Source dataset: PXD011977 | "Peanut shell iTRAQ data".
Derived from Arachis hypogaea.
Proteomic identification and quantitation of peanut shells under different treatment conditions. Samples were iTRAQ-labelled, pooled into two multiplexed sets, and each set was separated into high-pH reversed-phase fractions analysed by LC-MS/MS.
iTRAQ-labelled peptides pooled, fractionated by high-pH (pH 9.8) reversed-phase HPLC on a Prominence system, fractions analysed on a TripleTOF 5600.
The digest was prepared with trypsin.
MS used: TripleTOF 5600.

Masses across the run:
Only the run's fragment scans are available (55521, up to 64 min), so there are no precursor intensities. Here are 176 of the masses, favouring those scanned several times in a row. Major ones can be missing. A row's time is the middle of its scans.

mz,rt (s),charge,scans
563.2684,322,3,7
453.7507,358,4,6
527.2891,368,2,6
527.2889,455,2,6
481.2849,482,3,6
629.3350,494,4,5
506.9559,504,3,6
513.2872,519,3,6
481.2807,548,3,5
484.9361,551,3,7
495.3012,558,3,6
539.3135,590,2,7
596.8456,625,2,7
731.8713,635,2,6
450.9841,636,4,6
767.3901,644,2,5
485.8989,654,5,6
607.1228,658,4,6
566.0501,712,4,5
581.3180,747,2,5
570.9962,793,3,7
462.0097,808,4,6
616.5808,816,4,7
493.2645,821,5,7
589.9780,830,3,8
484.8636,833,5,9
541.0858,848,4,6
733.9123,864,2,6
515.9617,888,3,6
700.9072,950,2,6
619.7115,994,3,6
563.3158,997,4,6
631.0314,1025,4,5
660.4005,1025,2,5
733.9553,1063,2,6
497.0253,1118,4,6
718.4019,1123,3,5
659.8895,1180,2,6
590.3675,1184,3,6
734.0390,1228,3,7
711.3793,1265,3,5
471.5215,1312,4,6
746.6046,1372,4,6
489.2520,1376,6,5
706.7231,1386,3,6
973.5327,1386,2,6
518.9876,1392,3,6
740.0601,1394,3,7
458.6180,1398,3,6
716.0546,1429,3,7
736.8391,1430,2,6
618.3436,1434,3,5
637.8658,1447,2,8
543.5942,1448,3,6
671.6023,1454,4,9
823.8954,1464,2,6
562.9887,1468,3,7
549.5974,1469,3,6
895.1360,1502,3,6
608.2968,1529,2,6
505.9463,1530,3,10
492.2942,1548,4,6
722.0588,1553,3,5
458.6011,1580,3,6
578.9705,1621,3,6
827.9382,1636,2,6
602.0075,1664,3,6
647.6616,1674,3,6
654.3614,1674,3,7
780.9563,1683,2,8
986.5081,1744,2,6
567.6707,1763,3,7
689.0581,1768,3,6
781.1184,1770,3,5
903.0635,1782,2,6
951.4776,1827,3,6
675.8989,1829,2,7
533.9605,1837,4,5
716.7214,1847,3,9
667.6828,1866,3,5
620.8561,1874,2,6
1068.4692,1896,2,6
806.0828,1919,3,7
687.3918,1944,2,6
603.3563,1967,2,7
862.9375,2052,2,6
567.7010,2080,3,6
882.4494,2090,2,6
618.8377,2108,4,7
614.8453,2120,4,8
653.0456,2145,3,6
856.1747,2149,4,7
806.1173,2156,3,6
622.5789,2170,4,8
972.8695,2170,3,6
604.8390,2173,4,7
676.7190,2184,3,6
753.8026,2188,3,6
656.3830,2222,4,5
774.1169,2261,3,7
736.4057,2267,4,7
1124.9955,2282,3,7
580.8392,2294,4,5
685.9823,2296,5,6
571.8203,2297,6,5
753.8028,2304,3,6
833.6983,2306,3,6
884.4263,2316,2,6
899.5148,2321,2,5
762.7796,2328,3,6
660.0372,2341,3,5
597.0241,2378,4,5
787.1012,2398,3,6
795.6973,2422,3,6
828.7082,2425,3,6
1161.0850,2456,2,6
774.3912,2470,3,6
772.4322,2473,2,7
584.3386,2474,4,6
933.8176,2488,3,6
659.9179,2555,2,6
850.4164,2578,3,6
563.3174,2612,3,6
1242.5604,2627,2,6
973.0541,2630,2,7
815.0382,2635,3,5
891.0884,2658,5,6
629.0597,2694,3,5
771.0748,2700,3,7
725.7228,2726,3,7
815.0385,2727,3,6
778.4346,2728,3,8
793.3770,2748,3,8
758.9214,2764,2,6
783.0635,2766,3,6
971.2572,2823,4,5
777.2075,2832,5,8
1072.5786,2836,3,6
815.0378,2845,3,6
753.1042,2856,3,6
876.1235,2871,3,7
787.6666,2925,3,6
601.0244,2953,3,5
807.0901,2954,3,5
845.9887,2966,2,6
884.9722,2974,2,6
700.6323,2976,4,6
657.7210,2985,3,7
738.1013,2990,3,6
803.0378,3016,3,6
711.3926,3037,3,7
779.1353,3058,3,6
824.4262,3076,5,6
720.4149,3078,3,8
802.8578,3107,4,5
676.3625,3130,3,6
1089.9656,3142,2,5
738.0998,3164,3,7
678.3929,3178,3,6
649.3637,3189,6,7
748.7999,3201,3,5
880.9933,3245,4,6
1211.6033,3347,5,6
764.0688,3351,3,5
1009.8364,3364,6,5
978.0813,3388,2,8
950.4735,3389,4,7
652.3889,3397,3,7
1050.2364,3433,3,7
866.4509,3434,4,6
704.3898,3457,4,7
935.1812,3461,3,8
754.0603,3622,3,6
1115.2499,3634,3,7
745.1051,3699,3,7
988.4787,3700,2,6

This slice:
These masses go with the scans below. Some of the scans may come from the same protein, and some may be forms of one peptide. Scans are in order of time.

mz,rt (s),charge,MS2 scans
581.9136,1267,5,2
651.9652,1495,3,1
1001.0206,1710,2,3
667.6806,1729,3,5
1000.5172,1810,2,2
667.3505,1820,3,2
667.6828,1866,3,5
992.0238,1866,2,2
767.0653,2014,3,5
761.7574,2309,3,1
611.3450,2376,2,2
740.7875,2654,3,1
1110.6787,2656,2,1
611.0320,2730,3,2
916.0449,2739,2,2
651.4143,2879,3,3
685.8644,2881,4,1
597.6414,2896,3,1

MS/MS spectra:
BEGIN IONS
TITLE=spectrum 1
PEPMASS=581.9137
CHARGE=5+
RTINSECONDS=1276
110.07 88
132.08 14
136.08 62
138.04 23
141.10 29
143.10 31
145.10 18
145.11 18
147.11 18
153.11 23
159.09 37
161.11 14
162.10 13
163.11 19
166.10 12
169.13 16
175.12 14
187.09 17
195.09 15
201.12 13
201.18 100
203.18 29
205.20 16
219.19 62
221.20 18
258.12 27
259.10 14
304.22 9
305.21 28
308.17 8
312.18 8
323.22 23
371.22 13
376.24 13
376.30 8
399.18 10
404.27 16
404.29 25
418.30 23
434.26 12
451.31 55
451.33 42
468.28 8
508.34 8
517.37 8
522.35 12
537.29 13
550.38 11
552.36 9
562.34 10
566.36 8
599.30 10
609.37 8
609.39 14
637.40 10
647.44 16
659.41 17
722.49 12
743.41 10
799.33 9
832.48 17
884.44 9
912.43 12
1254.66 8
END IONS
Assigned peaks: 451.31 -> y1 | 522.35 -> y2 | 659.41 -> y3 | 404.29 -> b1 | 517.37 -> b2 | 832.48 -> b5 | 1254.66 -> b9 | 110.07 -> H immonium | 305.21 -> whole tag
Candidates:
1) (itraq8)-VIAEDLHGDLDDDIGHQVHAK(itraq8) | very likely, 90%
Protein: K Homology domain-containing protein (Ahy_B10g105540, A0A444X8C6)

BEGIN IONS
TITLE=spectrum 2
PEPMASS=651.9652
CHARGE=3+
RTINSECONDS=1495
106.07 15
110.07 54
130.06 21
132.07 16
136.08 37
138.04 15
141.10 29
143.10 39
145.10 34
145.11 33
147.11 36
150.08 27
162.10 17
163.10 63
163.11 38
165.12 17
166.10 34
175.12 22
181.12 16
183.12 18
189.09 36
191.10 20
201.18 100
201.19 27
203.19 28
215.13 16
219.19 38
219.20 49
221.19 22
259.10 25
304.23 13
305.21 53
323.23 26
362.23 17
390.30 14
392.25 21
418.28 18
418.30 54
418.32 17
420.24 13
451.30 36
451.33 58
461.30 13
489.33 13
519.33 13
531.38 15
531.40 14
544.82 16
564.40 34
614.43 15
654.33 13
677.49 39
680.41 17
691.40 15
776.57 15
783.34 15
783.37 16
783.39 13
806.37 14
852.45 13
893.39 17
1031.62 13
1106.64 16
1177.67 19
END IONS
Assigned peaks: 175.12 -> y1 | 806.37 -> y8 | 893.39 -> y9 | 392.25 -> b1 | 654.33 -> b3 | 783.37 -> b4 | 305.21 -> whole tag
Candidates:
1) (itraq8)-SMMEMFSGSSSQGQR | very likely, 90%
Protein: Uncharacterized protein (Ahy_A07g036308, A0A445CFT0)

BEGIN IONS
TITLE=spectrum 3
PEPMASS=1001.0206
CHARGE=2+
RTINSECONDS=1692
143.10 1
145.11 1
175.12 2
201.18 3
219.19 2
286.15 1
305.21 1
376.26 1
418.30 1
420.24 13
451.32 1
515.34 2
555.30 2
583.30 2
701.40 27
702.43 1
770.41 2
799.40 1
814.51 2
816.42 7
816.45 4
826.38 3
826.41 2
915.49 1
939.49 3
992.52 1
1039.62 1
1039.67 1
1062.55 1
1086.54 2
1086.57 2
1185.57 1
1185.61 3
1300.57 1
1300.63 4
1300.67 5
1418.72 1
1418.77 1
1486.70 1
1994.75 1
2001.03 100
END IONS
Assigned peaks: 175.12 -> y1 | 515.34 -> y4 | 701.40 -> y6 | 816.42 -> y7 | 915.49 -> y8 | 1062.55 -> y9 | 1418.72 -> y13 | 420.24 -> b1 | 583.30 -> b2 | 826.38 -> b5 | 939.49 -> b6 | 1086.54 -> b7 | 1185.61 -> b8 | 1300.63 -> b9 | 1486.70 -> b11 | 286.15 -> y2-NH3 | 799.40 -> y7-NH3 | 555.30 -> a2 | 992.52 -> p-NH3²⁺ | 2001.03 -> p | 305.21 -> whole tag
Candidates:
1) (itraq8)-DYGGELFVN(deam)GEIVQR | near certain, 99%
Protein: Multiple organellar RNA editing factor 2 (Ahy_B09g097901, A0A444XQ41)

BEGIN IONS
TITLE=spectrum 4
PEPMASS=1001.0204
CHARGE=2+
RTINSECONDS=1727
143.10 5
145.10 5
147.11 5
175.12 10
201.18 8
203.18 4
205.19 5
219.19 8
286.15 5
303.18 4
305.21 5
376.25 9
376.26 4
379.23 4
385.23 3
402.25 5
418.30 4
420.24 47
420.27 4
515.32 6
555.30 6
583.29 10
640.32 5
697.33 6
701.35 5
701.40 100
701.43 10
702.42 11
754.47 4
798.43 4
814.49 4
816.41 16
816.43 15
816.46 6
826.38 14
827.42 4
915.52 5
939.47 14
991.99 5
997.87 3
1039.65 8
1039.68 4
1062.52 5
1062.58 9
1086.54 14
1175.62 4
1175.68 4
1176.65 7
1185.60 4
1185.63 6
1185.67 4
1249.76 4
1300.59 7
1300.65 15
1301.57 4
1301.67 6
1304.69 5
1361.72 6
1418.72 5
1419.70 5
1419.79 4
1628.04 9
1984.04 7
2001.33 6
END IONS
Same precursor as scan 3. Shared peaks include that scan's b7, b8, b9, y1, y4, y6, y7 and y13.
Assigned peaks: 175.12 -> y1 | 303.18 -> y2 | 402.25 -> y3 | 515.32 -> y4 | 701.40 -> y6 | 816.43 -> y7 | 1175.62 -> y10 | 1304.69 -> y11 | 1361.72 -> y12 | 1418.72 -> y13 | 420.24 -> b1 | 583.29 -> b2 | 640.32 -> b3 | 826.38 -> b5 | 939.47 -> b6 | 1086.54 -> b7 | 1185.60 -> b8 | 1300.65 -> b9 | 286.15 -> y2-NH3 | 701.35 -> y13-NH3²⁺ | 555.30 -> a2 | 991.99 -> p-H2O²⁺ | 305.21 -> whole tag
Candidates:
1) (itraq8)-DYGGELFVN(deam)GEIVQR | near certain, 99%
Protein: Multiple organellar RNA editing factor 2 (Ahy_B09g097901, A0A444XQ41)

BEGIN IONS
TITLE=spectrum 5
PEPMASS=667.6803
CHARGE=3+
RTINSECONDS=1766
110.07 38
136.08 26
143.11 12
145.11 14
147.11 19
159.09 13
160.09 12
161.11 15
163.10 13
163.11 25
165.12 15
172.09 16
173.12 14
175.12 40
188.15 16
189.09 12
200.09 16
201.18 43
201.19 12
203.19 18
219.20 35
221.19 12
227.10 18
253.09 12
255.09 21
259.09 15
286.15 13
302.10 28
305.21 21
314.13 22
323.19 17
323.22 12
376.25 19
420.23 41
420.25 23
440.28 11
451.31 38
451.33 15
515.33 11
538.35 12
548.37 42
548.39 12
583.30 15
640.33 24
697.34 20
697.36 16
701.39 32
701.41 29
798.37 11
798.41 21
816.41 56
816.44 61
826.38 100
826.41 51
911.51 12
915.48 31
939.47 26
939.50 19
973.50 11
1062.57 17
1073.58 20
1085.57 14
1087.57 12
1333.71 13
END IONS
Same neutral mass as scan 4, at another charge. Shared peaks include that scan's b1, b2, b3, b5, b6, y1, y4 and y6.
Assigned peaks: 175.12 -> y1 | 515.33 -> y4 | 701.39 -> y6 | 816.41 -> y7 | 915.48 -> y8 | 1062.57 -> y9 | 420.23 -> b1 | 583.30 -> b2 | 640.33 -> b3 | 697.34 -> b4 | 826.38 -> b5 | 939.47 -> b6 | 286.15 -> y2-NH3 | 798.41 -> y7-H2O | 136.08 -> Y immonium | 305.21 -> whole tag
Candidates:
1) (itraq8)-DYGGELFVN(deam)GEIVQR | near certain, 99%
Protein: Multiple organellar RNA editing factor 2 (Ahy_B09g097901, A0A444XQ41)

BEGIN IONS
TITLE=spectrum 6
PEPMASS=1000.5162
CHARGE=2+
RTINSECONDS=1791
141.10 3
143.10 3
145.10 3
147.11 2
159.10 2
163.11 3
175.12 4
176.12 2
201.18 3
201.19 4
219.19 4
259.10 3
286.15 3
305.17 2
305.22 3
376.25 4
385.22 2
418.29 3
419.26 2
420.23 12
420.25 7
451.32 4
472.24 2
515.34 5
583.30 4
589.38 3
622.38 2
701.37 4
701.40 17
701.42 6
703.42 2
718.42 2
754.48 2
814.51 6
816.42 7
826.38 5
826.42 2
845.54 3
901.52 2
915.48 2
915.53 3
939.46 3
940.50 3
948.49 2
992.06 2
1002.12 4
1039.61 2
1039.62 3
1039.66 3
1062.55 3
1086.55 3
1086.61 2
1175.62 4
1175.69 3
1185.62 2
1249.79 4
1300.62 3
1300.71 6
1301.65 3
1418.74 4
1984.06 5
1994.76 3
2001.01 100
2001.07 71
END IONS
Relative to scan 5, the neutral mass is about 1.00 Da lighter. Shared peaks include scan 5's b2, b5, b6, y1, y4 and y6.
Assigned peaks: 175.12 -> y1 | 515.34 -> y4 | 701.40 -> y6 | 420.25 -> b1 | 583.30 -> b2 | 826.38 -> b5 | 939.46 -> b6 | 1086.55 -> b7 | 1185.62 -> b8 | 286.15 -> y2-NH3 | 385.22 -> y3-NH3 | 305.22 -> whole tag
Candidates:
1) (itraq8)-DYGGELFVNGEIVQR | very likely, 90%
Protein: Multiple organellar RNA editing factor 2 (Ahy_B09g097901, A0A444XQ41)

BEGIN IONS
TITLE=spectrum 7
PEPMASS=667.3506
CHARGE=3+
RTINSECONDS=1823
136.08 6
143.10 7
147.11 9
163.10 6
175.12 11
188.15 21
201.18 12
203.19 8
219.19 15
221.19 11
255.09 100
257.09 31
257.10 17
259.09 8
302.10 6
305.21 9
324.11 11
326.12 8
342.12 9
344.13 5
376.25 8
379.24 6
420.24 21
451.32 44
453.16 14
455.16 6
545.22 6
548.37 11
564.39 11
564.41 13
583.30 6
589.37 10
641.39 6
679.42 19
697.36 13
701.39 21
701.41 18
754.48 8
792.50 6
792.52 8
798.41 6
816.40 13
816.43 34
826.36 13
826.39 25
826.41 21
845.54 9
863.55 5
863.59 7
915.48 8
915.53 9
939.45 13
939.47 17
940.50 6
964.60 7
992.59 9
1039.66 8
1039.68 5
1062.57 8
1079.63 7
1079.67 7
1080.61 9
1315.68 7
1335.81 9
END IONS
Same neutral mass as scan 6, in a different charge state. Recurring here: scan 6's b1, b2, b5, b6, y1 and y6.
Assigned peaks: 175.12 -> y1 | 701.39 -> y6 | 420.24 -> b1 | 583.30 -> b2 | 826.39 -> b5 | 939.47 -> b6 | 798.41 -> y7-NH3 | 305.21 -> whole tag
Candidates:
1) (itraq8)-DYGGELFVNGEIVQR | very likely, 90%
Protein: Multiple organellar RNA editing factor 2 (Ahy_B09g097901, A0A444XQ41)

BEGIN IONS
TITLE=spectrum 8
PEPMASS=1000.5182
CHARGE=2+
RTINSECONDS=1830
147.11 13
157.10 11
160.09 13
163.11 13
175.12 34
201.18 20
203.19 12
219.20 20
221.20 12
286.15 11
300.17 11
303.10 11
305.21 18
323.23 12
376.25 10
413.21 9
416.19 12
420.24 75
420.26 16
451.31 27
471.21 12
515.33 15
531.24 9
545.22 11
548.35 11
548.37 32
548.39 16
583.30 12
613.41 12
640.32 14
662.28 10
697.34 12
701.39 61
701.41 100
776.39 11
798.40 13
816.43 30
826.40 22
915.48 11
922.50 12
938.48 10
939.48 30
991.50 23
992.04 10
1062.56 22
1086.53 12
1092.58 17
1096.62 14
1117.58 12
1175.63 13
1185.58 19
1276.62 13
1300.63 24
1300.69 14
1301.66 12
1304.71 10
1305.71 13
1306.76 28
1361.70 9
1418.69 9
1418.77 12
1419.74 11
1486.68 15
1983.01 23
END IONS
The same precursor as scan 6. Shared peaks include that scan's b1, b2, b5, y1, y4 and y6.
Assigned peaks: 175.12 -> y1 | 515.33 -> y4 | 701.39 -> y6 | 420.24 -> b1 | 583.30 -> b2 | 640.32 -> b3 | 697.34 -> b4 | 826.40 -> b5 | 939.48 -> b6 | 1086.53 -> b7 | 286.15 -> y2-NH3 | 798.40 -> y7-NH3 | 991.50 -> p-H2O²⁺ | 305.21 -> whole tag
Candidates:
1) (itraq8)-DYGGELFVNGEIVQR | near certain, 99%
Protein: Multiple organellar RNA editing factor 2 (Ahy_B09g097901, A0A444XQ41)

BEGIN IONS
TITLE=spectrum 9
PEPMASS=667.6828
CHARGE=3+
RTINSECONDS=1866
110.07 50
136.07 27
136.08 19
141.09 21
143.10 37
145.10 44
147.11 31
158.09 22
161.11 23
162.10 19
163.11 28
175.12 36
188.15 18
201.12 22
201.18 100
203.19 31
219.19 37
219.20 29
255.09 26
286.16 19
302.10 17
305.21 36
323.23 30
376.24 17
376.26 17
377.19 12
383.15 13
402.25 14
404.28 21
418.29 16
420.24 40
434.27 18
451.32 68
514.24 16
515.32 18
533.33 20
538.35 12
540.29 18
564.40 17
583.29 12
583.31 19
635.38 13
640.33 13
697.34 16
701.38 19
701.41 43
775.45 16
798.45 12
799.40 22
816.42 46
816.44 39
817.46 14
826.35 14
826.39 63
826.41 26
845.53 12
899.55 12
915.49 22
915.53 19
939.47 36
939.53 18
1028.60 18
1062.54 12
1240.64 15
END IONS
Same neutral mass as scan 3, in a different charge state, but 3 min later. The peaks in common include that scan's b5, b6, y1, y4, y6, y7, y8 and y9.
Assigned peaks: 175.12 -> y1 | 402.25 -> y3 | 515.32 -> y4 | 701.41 -> y6 | 816.42 -> y7 | 915.49 -> y8 | 1062.54 -> y9 | 420.24 -> b1 | 583.31 -> b2 | 640.33 -> b3 | 697.34 -> b4 | 826.39 -> b5 | 939.47 -> b6 | 158.09 -> y1-NH3 | 799.40 -> y7-NH3 | 302.10 -> int N(deam)GE | 136.07 -> Y immonium | 305.21 -> whole tag
Candidates:
1) (itraq8)-DYGGELFVN(deam)GEIVQR | near certain, 98%
Protein: Multiple organellar RNA editing factor 2 (Ahy_B09g097901, A0A444XQ41)

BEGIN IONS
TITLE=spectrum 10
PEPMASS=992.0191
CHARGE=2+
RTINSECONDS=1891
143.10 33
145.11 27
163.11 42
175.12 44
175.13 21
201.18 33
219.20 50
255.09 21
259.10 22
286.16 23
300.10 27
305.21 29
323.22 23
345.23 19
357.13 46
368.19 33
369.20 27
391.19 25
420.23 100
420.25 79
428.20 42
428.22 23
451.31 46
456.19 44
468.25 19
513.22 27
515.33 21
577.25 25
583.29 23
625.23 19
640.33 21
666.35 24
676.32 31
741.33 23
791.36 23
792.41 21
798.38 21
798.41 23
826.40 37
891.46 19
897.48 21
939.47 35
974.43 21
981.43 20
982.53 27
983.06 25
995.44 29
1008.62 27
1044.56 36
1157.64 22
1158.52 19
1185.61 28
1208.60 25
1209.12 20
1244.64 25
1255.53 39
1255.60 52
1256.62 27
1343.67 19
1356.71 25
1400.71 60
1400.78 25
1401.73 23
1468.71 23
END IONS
Against scan 6, this peptide measures about 16.99 Da lighter. The peaks in common include scan 6's b2, b6, b8, y1 and y4.
Assigned peaks: 175.12 -> y1 | 515.33 -> y4 | 798.41 -> y7 | 897.48 -> y8 | 1044.56 -> y9 | 1157.64 -> y10 | 1343.67 -> y12 | 1400.71 -> y13 | 420.23 -> b1 | 583.29 -> b2 | 640.33 -> b3 | 826.40 -> b5 | 939.47 -> b6 | 1185.61 -> b8 | 1468.71 -> b11 | 286.16 -> y2-NH3 | 391.19 -> y7-NH3²⁺ | 305.21 -> whole tag
Candidates:
1) (itraq8)-DYGGELFVN(-nh3)GEIVQR | likely, 70%
2) something else | long shot, 30%
Protein: Multiple organellar RNA editing factor 2 (Ahy_B09g097901, A0A444XQ41), if the peptide is right

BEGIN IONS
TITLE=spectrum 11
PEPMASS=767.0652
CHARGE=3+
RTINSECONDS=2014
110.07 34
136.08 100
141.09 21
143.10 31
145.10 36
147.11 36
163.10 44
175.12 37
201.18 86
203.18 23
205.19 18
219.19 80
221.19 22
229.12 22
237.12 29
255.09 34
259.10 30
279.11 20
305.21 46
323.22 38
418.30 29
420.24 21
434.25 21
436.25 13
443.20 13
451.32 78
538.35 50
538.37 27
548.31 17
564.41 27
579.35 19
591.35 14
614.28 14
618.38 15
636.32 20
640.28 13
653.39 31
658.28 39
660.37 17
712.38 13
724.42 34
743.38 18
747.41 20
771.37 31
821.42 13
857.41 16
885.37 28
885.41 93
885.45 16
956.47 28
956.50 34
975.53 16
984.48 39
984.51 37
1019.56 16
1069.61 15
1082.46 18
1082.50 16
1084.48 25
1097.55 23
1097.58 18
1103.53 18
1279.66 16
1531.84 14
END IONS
Assigned peaks: none made
Candidates: no confident match

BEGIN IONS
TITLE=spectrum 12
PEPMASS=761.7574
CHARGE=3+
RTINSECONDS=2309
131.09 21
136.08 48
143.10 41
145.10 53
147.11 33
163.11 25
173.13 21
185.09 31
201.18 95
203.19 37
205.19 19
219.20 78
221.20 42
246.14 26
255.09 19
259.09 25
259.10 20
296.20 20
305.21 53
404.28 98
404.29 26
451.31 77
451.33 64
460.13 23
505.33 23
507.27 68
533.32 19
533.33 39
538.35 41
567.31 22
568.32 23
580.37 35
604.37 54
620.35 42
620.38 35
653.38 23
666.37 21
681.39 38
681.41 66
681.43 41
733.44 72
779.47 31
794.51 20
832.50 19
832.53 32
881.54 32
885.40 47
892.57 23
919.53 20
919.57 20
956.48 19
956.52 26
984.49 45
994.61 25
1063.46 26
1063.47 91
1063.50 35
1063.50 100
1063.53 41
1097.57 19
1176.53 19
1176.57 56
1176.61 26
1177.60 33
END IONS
Assigned peaks: 451.31 -> y1 | 580.37 -> y2 | 681.41 -> y3 | 881.54 -> y5 | 994.61 -> y6 | 404.28 -> b1 | 533.32 -> b2 | 604.37 -> b3 | 1063.50 -> b7 | 1176.57 -> b8 | 505.33 -> a2 | 460.13 -> int NDN(deam)D | 305.21 -> whole tag
Candidates:
1) (itraq8)-VEANDN(deam)DLLLSITEK(itraq8) | likely, 65%
2) (itraq8)-VEAN(deam)DNDLLLSITEK(itraq8) | long shot, 30%
Too few site-determining ions to place the modification firmly.
Protein: Beta-adaptin-like protein (Ahy_A10g048123, A0A445B4A4)

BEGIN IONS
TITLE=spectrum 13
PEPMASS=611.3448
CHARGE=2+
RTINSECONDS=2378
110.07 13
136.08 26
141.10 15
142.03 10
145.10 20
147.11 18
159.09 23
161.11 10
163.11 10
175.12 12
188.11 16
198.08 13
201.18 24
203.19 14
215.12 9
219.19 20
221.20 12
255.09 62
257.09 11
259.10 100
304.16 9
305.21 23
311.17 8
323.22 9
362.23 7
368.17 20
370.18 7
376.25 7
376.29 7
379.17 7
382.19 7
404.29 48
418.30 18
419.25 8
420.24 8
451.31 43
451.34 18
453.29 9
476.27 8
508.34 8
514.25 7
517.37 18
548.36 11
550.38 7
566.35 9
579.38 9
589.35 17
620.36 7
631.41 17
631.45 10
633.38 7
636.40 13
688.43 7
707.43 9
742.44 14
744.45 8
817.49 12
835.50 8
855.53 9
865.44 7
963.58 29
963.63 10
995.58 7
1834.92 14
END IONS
Assigned peaks: 175.12 -> y1 | 304.16 -> y2 | 418.30 -> b1 | 517.37 -> b2 | 305.21 -> whole tag
Candidates:
1) (itraq8)-IVGETNER | toss-up, 45%
2) something else | toss-up, 55%
Protein: PB1-like domain-containing protein (Ahy_B01g056615, A0A445AZ71), if the peptide is right

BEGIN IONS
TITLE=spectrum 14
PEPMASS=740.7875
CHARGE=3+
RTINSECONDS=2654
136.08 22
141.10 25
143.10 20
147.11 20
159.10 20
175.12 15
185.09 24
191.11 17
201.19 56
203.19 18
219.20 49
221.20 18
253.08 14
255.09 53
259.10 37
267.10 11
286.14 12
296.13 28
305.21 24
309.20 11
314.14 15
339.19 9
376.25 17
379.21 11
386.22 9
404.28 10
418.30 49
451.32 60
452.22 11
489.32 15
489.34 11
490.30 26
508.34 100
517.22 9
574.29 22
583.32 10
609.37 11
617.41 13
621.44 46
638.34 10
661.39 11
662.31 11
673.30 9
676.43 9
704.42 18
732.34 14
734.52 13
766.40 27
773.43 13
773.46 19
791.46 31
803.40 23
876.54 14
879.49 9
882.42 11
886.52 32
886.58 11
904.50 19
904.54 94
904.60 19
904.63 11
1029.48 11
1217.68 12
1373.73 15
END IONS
Assigned peaks: 451.32 -> y1 | 508.34 -> y2 | 621.44 -> y3 | 734.52 -> y4 | 904.63 -> y6 | 418.30 -> b1 | 489.34 -> b2 | 617.41 -> b3 | 704.42 -> b4 | 791.46 -> b5 | 904.54 -> b6 | 1217.68 -> b9 | 773.46 -> b5-H2O | 886.52 -> b6-H2O | 876.54 -> a6 | 286.14 -> int EVG | 296.13 -> int PSE-H2O | 314.14 -> int PSE | 305.21 -> whole tag
Candidates:
1) (itraq8)-LAQSSLPSEVGLIIGK(itraq8) | near certain, 99%
Protein: Protein odr-4 homolog (Ahy_A07g036685, A0A445CGQ3)

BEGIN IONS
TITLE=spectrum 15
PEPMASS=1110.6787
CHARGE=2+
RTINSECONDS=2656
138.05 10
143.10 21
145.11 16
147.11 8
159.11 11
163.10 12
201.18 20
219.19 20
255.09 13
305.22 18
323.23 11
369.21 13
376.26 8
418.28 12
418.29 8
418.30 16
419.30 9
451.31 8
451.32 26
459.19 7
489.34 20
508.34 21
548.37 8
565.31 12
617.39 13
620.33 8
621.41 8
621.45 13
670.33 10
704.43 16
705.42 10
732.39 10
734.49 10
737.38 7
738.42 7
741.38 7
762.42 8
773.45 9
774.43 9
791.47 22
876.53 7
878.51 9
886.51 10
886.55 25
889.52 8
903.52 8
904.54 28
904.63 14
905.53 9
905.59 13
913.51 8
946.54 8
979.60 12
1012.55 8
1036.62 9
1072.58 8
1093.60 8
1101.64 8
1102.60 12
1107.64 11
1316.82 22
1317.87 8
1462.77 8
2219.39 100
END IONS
Same neutral mass as scan 14, in a different charge state and at about the same time. Recurring here: that scan's b2, b3, b4, b5, b6, y1, y2 and y6.
Assigned peaks: 451.32 -> y1 | 508.34 -> y2 | 621.41 -> y3 | 734.49 -> y4 | 904.63 -> y6 | 1316.82 -> y10 | 418.29 -> b1 | 489.34 -> b2 | 617.39 -> b3 | 704.43 -> b4 | 791.47 -> b5 | 904.54 -> b6 | 773.45 -> b5-H2O | 774.43 -> b5-NH3 | 886.55 -> b6-H2O
Candidates:
1) (itraq8)-LAQSSLPSEVGLIIGK(itraq8) | near certain, 99%
Protein: Protein odr-4 homolog (Ahy_A07g036685, A0A445CGQ3)

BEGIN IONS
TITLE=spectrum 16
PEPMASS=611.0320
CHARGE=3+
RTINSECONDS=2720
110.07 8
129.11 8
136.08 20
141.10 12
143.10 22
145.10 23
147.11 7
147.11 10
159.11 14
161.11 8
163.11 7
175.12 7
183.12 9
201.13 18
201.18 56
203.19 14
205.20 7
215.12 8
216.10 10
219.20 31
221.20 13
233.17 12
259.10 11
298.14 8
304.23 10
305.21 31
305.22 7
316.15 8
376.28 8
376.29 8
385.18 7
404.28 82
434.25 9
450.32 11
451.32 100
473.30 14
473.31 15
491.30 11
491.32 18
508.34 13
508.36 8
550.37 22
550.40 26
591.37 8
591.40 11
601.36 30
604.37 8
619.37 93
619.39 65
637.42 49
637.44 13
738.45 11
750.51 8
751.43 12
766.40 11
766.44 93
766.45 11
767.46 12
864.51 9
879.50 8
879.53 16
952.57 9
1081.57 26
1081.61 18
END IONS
Assigned peaks: 451.32 -> y1 | 550.40 -> y2 | 637.42 -> y3 | 750.51 -> y4 | 952.57 -> y6 | 404.28 -> b1 | 491.32 -> b2 | 619.37 -> b3 | 766.44 -> b4 | 879.53 -> b5 | 1081.57 -> b7 | 473.30 -> b2-H2O | 601.36 -> b3-H2O | 376.28 -> a1 | 591.37 -> a3 | 738.45 -> a4 | 216.10 -> int SQ | 316.15 -> int ISD | 305.22 -> whole tag
Candidates:
1) (itraq8)-VSQFISDLSVK(itraq8) | near certain, 99%
Protein: ATP synthase subunit O (Ahy_B08g091148, A0A444Y1J4)

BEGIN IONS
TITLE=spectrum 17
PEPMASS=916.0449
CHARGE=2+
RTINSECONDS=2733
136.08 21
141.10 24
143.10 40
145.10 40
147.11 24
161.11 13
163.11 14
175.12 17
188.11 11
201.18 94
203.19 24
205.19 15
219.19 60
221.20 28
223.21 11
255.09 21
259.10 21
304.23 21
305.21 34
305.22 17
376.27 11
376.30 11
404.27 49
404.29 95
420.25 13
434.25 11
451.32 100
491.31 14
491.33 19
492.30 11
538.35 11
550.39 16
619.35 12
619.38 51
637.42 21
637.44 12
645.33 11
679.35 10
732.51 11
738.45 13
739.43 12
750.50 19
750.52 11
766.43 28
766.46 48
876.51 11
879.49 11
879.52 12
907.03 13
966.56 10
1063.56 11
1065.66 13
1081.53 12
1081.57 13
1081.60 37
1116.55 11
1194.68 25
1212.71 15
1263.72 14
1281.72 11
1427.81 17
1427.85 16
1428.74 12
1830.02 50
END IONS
The same neutral mass as scan 16, in a different charge state and at about the same time. Shared peaks include that scan's b3, b4, b5, b7, y1, y2, y3 and y4.
Assigned peaks: 451.32 -> y1 | 550.39 -> y2 | 637.42 -> y3 | 750.50 -> y4 | 1065.66 -> y7 | 1212.71 -> y8 | 1427.81 -> y10 | 404.29 -> b1 | 491.31 -> b2 | 619.38 -> b3 | 766.43 -> b4 | 879.52 -> b5 | 966.56 -> b6 | 1081.57 -> b7 | 1194.68 -> b8 | 1281.72 -> b9 | 1063.56 -> b7-H2O | 907.03 -> p-H2O²⁺
Candidates:
1) (itraq8)-VSQFISDLSVK(itraq8) | near certain, 99%
Protein: ATP synthase subunit O (Ahy_B08g091148, A0A444Y1J4)

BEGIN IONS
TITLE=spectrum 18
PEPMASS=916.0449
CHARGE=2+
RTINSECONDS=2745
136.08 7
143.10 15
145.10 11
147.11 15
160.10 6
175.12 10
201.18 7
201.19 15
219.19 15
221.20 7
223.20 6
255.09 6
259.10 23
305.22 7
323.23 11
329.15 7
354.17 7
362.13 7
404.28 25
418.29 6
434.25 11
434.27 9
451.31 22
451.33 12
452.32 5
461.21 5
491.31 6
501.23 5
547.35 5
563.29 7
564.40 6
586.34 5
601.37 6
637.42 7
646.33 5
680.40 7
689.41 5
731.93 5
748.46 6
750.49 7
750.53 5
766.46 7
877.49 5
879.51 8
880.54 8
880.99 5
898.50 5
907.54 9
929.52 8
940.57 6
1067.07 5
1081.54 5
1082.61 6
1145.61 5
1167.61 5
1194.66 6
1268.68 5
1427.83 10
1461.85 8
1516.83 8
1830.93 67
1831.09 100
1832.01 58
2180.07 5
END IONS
The same precursor as scan 17 and at about the same time. The peaks in common include scan 17's b1, b2, b5, b8, y1, y3, y4 and y10.
Assigned peaks: 451.31 -> y1 | 637.42 -> y3 | 750.49 -> y4 | 1427.83 -> y10 | 404.28 -> b1 | 491.31 -> b2 | 879.51 -> b5 | 1194.66 -> b8 | 601.37 -> b3-H2O | 907.54 -> p-NH3²⁺
Candidates:
1) (itraq8)-VSQFISDLSVK(itraq8) | very likely, 90%
Protein: ATP synthase subunit O (Ahy_B08g091148, A0A444Y1J4)

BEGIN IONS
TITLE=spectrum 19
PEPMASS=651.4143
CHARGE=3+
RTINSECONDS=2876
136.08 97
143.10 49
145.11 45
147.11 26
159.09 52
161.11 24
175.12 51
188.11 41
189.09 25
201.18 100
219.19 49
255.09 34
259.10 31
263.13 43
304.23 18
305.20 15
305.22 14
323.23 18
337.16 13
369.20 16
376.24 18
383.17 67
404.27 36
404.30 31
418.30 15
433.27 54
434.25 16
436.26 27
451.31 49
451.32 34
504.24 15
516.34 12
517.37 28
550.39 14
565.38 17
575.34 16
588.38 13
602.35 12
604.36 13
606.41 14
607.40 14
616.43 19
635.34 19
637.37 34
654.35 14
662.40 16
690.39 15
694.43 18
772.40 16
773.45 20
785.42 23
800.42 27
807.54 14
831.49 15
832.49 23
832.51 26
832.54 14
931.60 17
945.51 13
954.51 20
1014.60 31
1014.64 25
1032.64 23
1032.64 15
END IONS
Assigned peaks: 451.32 -> y1 | 550.39 -> y2 | 607.40 -> y3 | 694.43 -> y4 | 404.27 -> b1 | 517.37 -> b2 | 616.43 -> b3 | 832.51 -> b5 | 1032.64 -> b7 | 1014.60 -> b7-H2O
Candidates:
1) (itraq8)-VLVSEVTLLSGVK(itraq8) | very likely, 90%
Protein: Disease resistance protein (Ahy_A04g017214, A0A445DAC2)

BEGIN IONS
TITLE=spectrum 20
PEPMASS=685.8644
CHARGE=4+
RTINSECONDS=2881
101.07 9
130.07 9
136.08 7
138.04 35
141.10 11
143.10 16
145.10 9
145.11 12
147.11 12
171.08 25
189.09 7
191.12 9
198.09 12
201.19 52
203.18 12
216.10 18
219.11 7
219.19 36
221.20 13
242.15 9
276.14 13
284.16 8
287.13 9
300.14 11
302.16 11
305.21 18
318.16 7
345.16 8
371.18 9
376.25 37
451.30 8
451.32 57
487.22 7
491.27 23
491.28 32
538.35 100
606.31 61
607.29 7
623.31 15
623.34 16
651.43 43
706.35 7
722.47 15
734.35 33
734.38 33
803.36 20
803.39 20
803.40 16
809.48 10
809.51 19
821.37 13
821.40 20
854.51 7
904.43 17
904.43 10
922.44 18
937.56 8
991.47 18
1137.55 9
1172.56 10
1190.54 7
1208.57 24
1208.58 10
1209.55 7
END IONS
Assigned peaks: 451.32 -> y1 | 538.35 -> y2 | 651.43 -> y3 | 722.47 -> y4 | 809.51 -> y5 | 937.56 -> y6 | 376.25 -> b1 | 491.28 -> b2 | 606.31 -> b3 | 734.35 -> b4 | 821.40 -> b5 | 922.44 -> b6 | 1137.55 -> b8 | 1208.57 -> b9 | 803.39 -> b5-H2O | 904.43 -> b6-H2O | 991.47 -> b7-H2O | 1190.54 -> b9-H2O | 219.11 -> int AF | 287.13 -> int SQA | 305.21 -> whole tag
Candidates:
1) (itraq8)-ADDQSTSQAFSTLFQSALSK(itraq8) | near certain, 99%
Protein: Beta-adaptin-like protein (Ahy_A10g048123, A0A445B4A4)

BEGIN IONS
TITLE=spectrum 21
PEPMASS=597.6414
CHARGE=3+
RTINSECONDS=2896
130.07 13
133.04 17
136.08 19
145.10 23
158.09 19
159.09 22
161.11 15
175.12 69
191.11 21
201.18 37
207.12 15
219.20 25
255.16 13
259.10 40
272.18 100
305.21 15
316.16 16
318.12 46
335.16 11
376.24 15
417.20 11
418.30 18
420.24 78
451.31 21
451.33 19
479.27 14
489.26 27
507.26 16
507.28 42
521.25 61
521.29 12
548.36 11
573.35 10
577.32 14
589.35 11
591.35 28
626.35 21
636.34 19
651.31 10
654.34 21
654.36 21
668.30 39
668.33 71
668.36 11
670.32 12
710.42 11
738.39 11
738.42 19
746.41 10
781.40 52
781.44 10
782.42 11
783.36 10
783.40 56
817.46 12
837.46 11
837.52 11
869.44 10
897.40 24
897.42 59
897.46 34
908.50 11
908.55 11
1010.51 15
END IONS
Assigned peaks: 521.25 -> y4 | 668.33 -> y5 | 781.40 -> y6 | 420.24 -> b1 | 654.34 -> b3 | 897.42 -> b5 | 1010.51 -> b6 | 158.09 -> y1-NH3 | 318.12 -> y2-NH3 | 417.20 -> y3-NH3 | 489.26 -> b2-H2O | 479.27 -> a2 | 626.35 -> a3 | 133.04 -> C(cam) immonium | 305.21 -> whole tag
Candidates:
1) (itraq8)-DSFENLLFSVC(cam)R | near certain, 99%
Protein: DUF218 domain-containing protein (Ahy_B03g066831, A0A445A5A2)

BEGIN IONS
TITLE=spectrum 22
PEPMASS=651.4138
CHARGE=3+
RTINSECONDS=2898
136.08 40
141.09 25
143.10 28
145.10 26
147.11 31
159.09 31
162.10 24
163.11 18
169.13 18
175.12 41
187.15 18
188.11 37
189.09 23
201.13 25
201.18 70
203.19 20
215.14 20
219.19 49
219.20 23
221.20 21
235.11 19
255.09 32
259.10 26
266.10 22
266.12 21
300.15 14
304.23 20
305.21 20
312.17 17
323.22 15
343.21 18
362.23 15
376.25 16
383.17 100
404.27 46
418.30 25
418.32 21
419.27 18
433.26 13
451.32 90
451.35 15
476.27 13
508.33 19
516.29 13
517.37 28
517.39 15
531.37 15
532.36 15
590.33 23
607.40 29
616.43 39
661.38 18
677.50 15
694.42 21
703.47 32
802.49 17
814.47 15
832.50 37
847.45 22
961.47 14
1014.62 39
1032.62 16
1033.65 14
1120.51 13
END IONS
The same precursor as scan 19 and at about the same time. The peaks in common include that scan's b1, b2, b3, b5, b7, y1, y3 and y4.
Assigned peaks: 451.32 -> y1 | 607.40 -> y3 | 694.42 -> y4 | 404.27 -> b1 | 517.37 -> b2 | 616.43 -> b3 | 703.47 -> b4 | 832.50 -> b5 | 1032.62 -> b7 | 1014.62 -> b7-H2O | 305.21 -> whole tag
Candidates:
1) (itraq8)-VLVSEVTLLSGVK(itraq8) | near certain, 99%
Protein: Disease resistance protein (Ahy_A04g017214, A0A445DAC2)

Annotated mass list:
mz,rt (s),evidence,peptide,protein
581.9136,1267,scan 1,(itraq8)-VIAEDLHGDLDDDIGHQVHAK(itraq8),K Homology domain-containing protein (A0A444X8C6)
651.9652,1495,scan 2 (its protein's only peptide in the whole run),(itraq8)-SMMEMFSGSSSQGQR,Uncharacterized protein (A0A445CFT0) (rests on one peptide)
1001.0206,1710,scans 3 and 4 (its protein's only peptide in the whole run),(itraq8)-DYGGELFVN(deam)GEIVQR,Multiple organellar RNA editing factor 2 (A0A444XQ41) (rests on one peptide)
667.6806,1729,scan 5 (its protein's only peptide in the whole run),(itraq8)-DYGGELFVN(deam)GEIVQR,Multiple organellar RNA editing factor 2 (A0A444XQ41) (rests on one peptide)
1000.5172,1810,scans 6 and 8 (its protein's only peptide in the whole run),(itraq8)-DYGGELFVNGEIVQR,Multiple organellar RNA editing factor 2 (A0A444XQ41) (rests on one peptide)
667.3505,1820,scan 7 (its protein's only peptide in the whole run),(itraq8)-DYGGELFVNGEIVQR,Multiple organellar RNA editing factor 2 (A0A444XQ41) (rests on one peptide)
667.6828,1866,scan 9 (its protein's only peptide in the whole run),(itraq8)-DYGGELFVN(deam)GEIVQR,Multiple organellar RNA editing factor 2 (A0A444XQ41) (rests on one peptide)
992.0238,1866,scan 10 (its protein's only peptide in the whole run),(itraq8)-DYGGELFVN(-nh3)GEIVQR (uncertain),"Multiple organellar RNA editing factor 2 (A0A444XQ41), if the peptide is right (rests on one peptide)"
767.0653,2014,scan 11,no label,-
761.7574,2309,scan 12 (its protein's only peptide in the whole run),(itraq8)-VEANDN(deam)DLLLSITEK(itraq8) (site uncertain),Beta-adaptin-like protein (A0A445B4A4) (rests on one peptide)
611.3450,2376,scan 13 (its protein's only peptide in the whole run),(itraq8)-IVGETNER (only a guess),"PB1-like domain-containing protein (A0A445AZ71), if the peptide is right (rests on one peptide)"
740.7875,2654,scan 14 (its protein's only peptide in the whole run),(itraq8)-LAQSSLPSEVGLIIGK(itraq8),Protein odr-4 homolog (A0A445CGQ3) (rests on one peptide)
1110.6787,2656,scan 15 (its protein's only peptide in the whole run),(itraq8)-LAQSSLPSEVGLIIGK(itraq8),Protein odr-4 homolog (A0A445CGQ3) (rests on one peptide)
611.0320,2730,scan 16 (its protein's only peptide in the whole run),(itraq8)-VSQFISDLSVK(itraq8),ATP synthase subunit O (A0A444Y1J4) (rests on one peptide)
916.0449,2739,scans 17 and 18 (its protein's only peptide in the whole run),(itraq8)-VSQFISDLSVK(itraq8),ATP synthase subunit O (A0A444Y1J4) (rests on one peptide)
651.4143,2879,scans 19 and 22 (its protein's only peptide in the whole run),(itraq8)-VLVSEVTLLSGVK(itraq8),Disease resistance protein (A0A445DAC2) (rests on one peptide)
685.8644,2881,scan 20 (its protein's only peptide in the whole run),(itraq8)-ADDQSTSQAFSTLFQSALSK(itraq8),Beta-adaptin-like protein (A0A445B4A4) (rests on one peptide)
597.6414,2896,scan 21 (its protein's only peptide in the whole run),(itraq8)-DSFENLLFSVC(cam)R,DUF218 domain-containing protein (A0A445A5A2) (rests on one peptide)

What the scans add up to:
- Scans 12 and 20: 2 peptides of Beta-adaptin-like protein (Ahy_A10g048123, A0A445B4A4). These scans cover residues 665-679 and 851-870 of its 874 residues.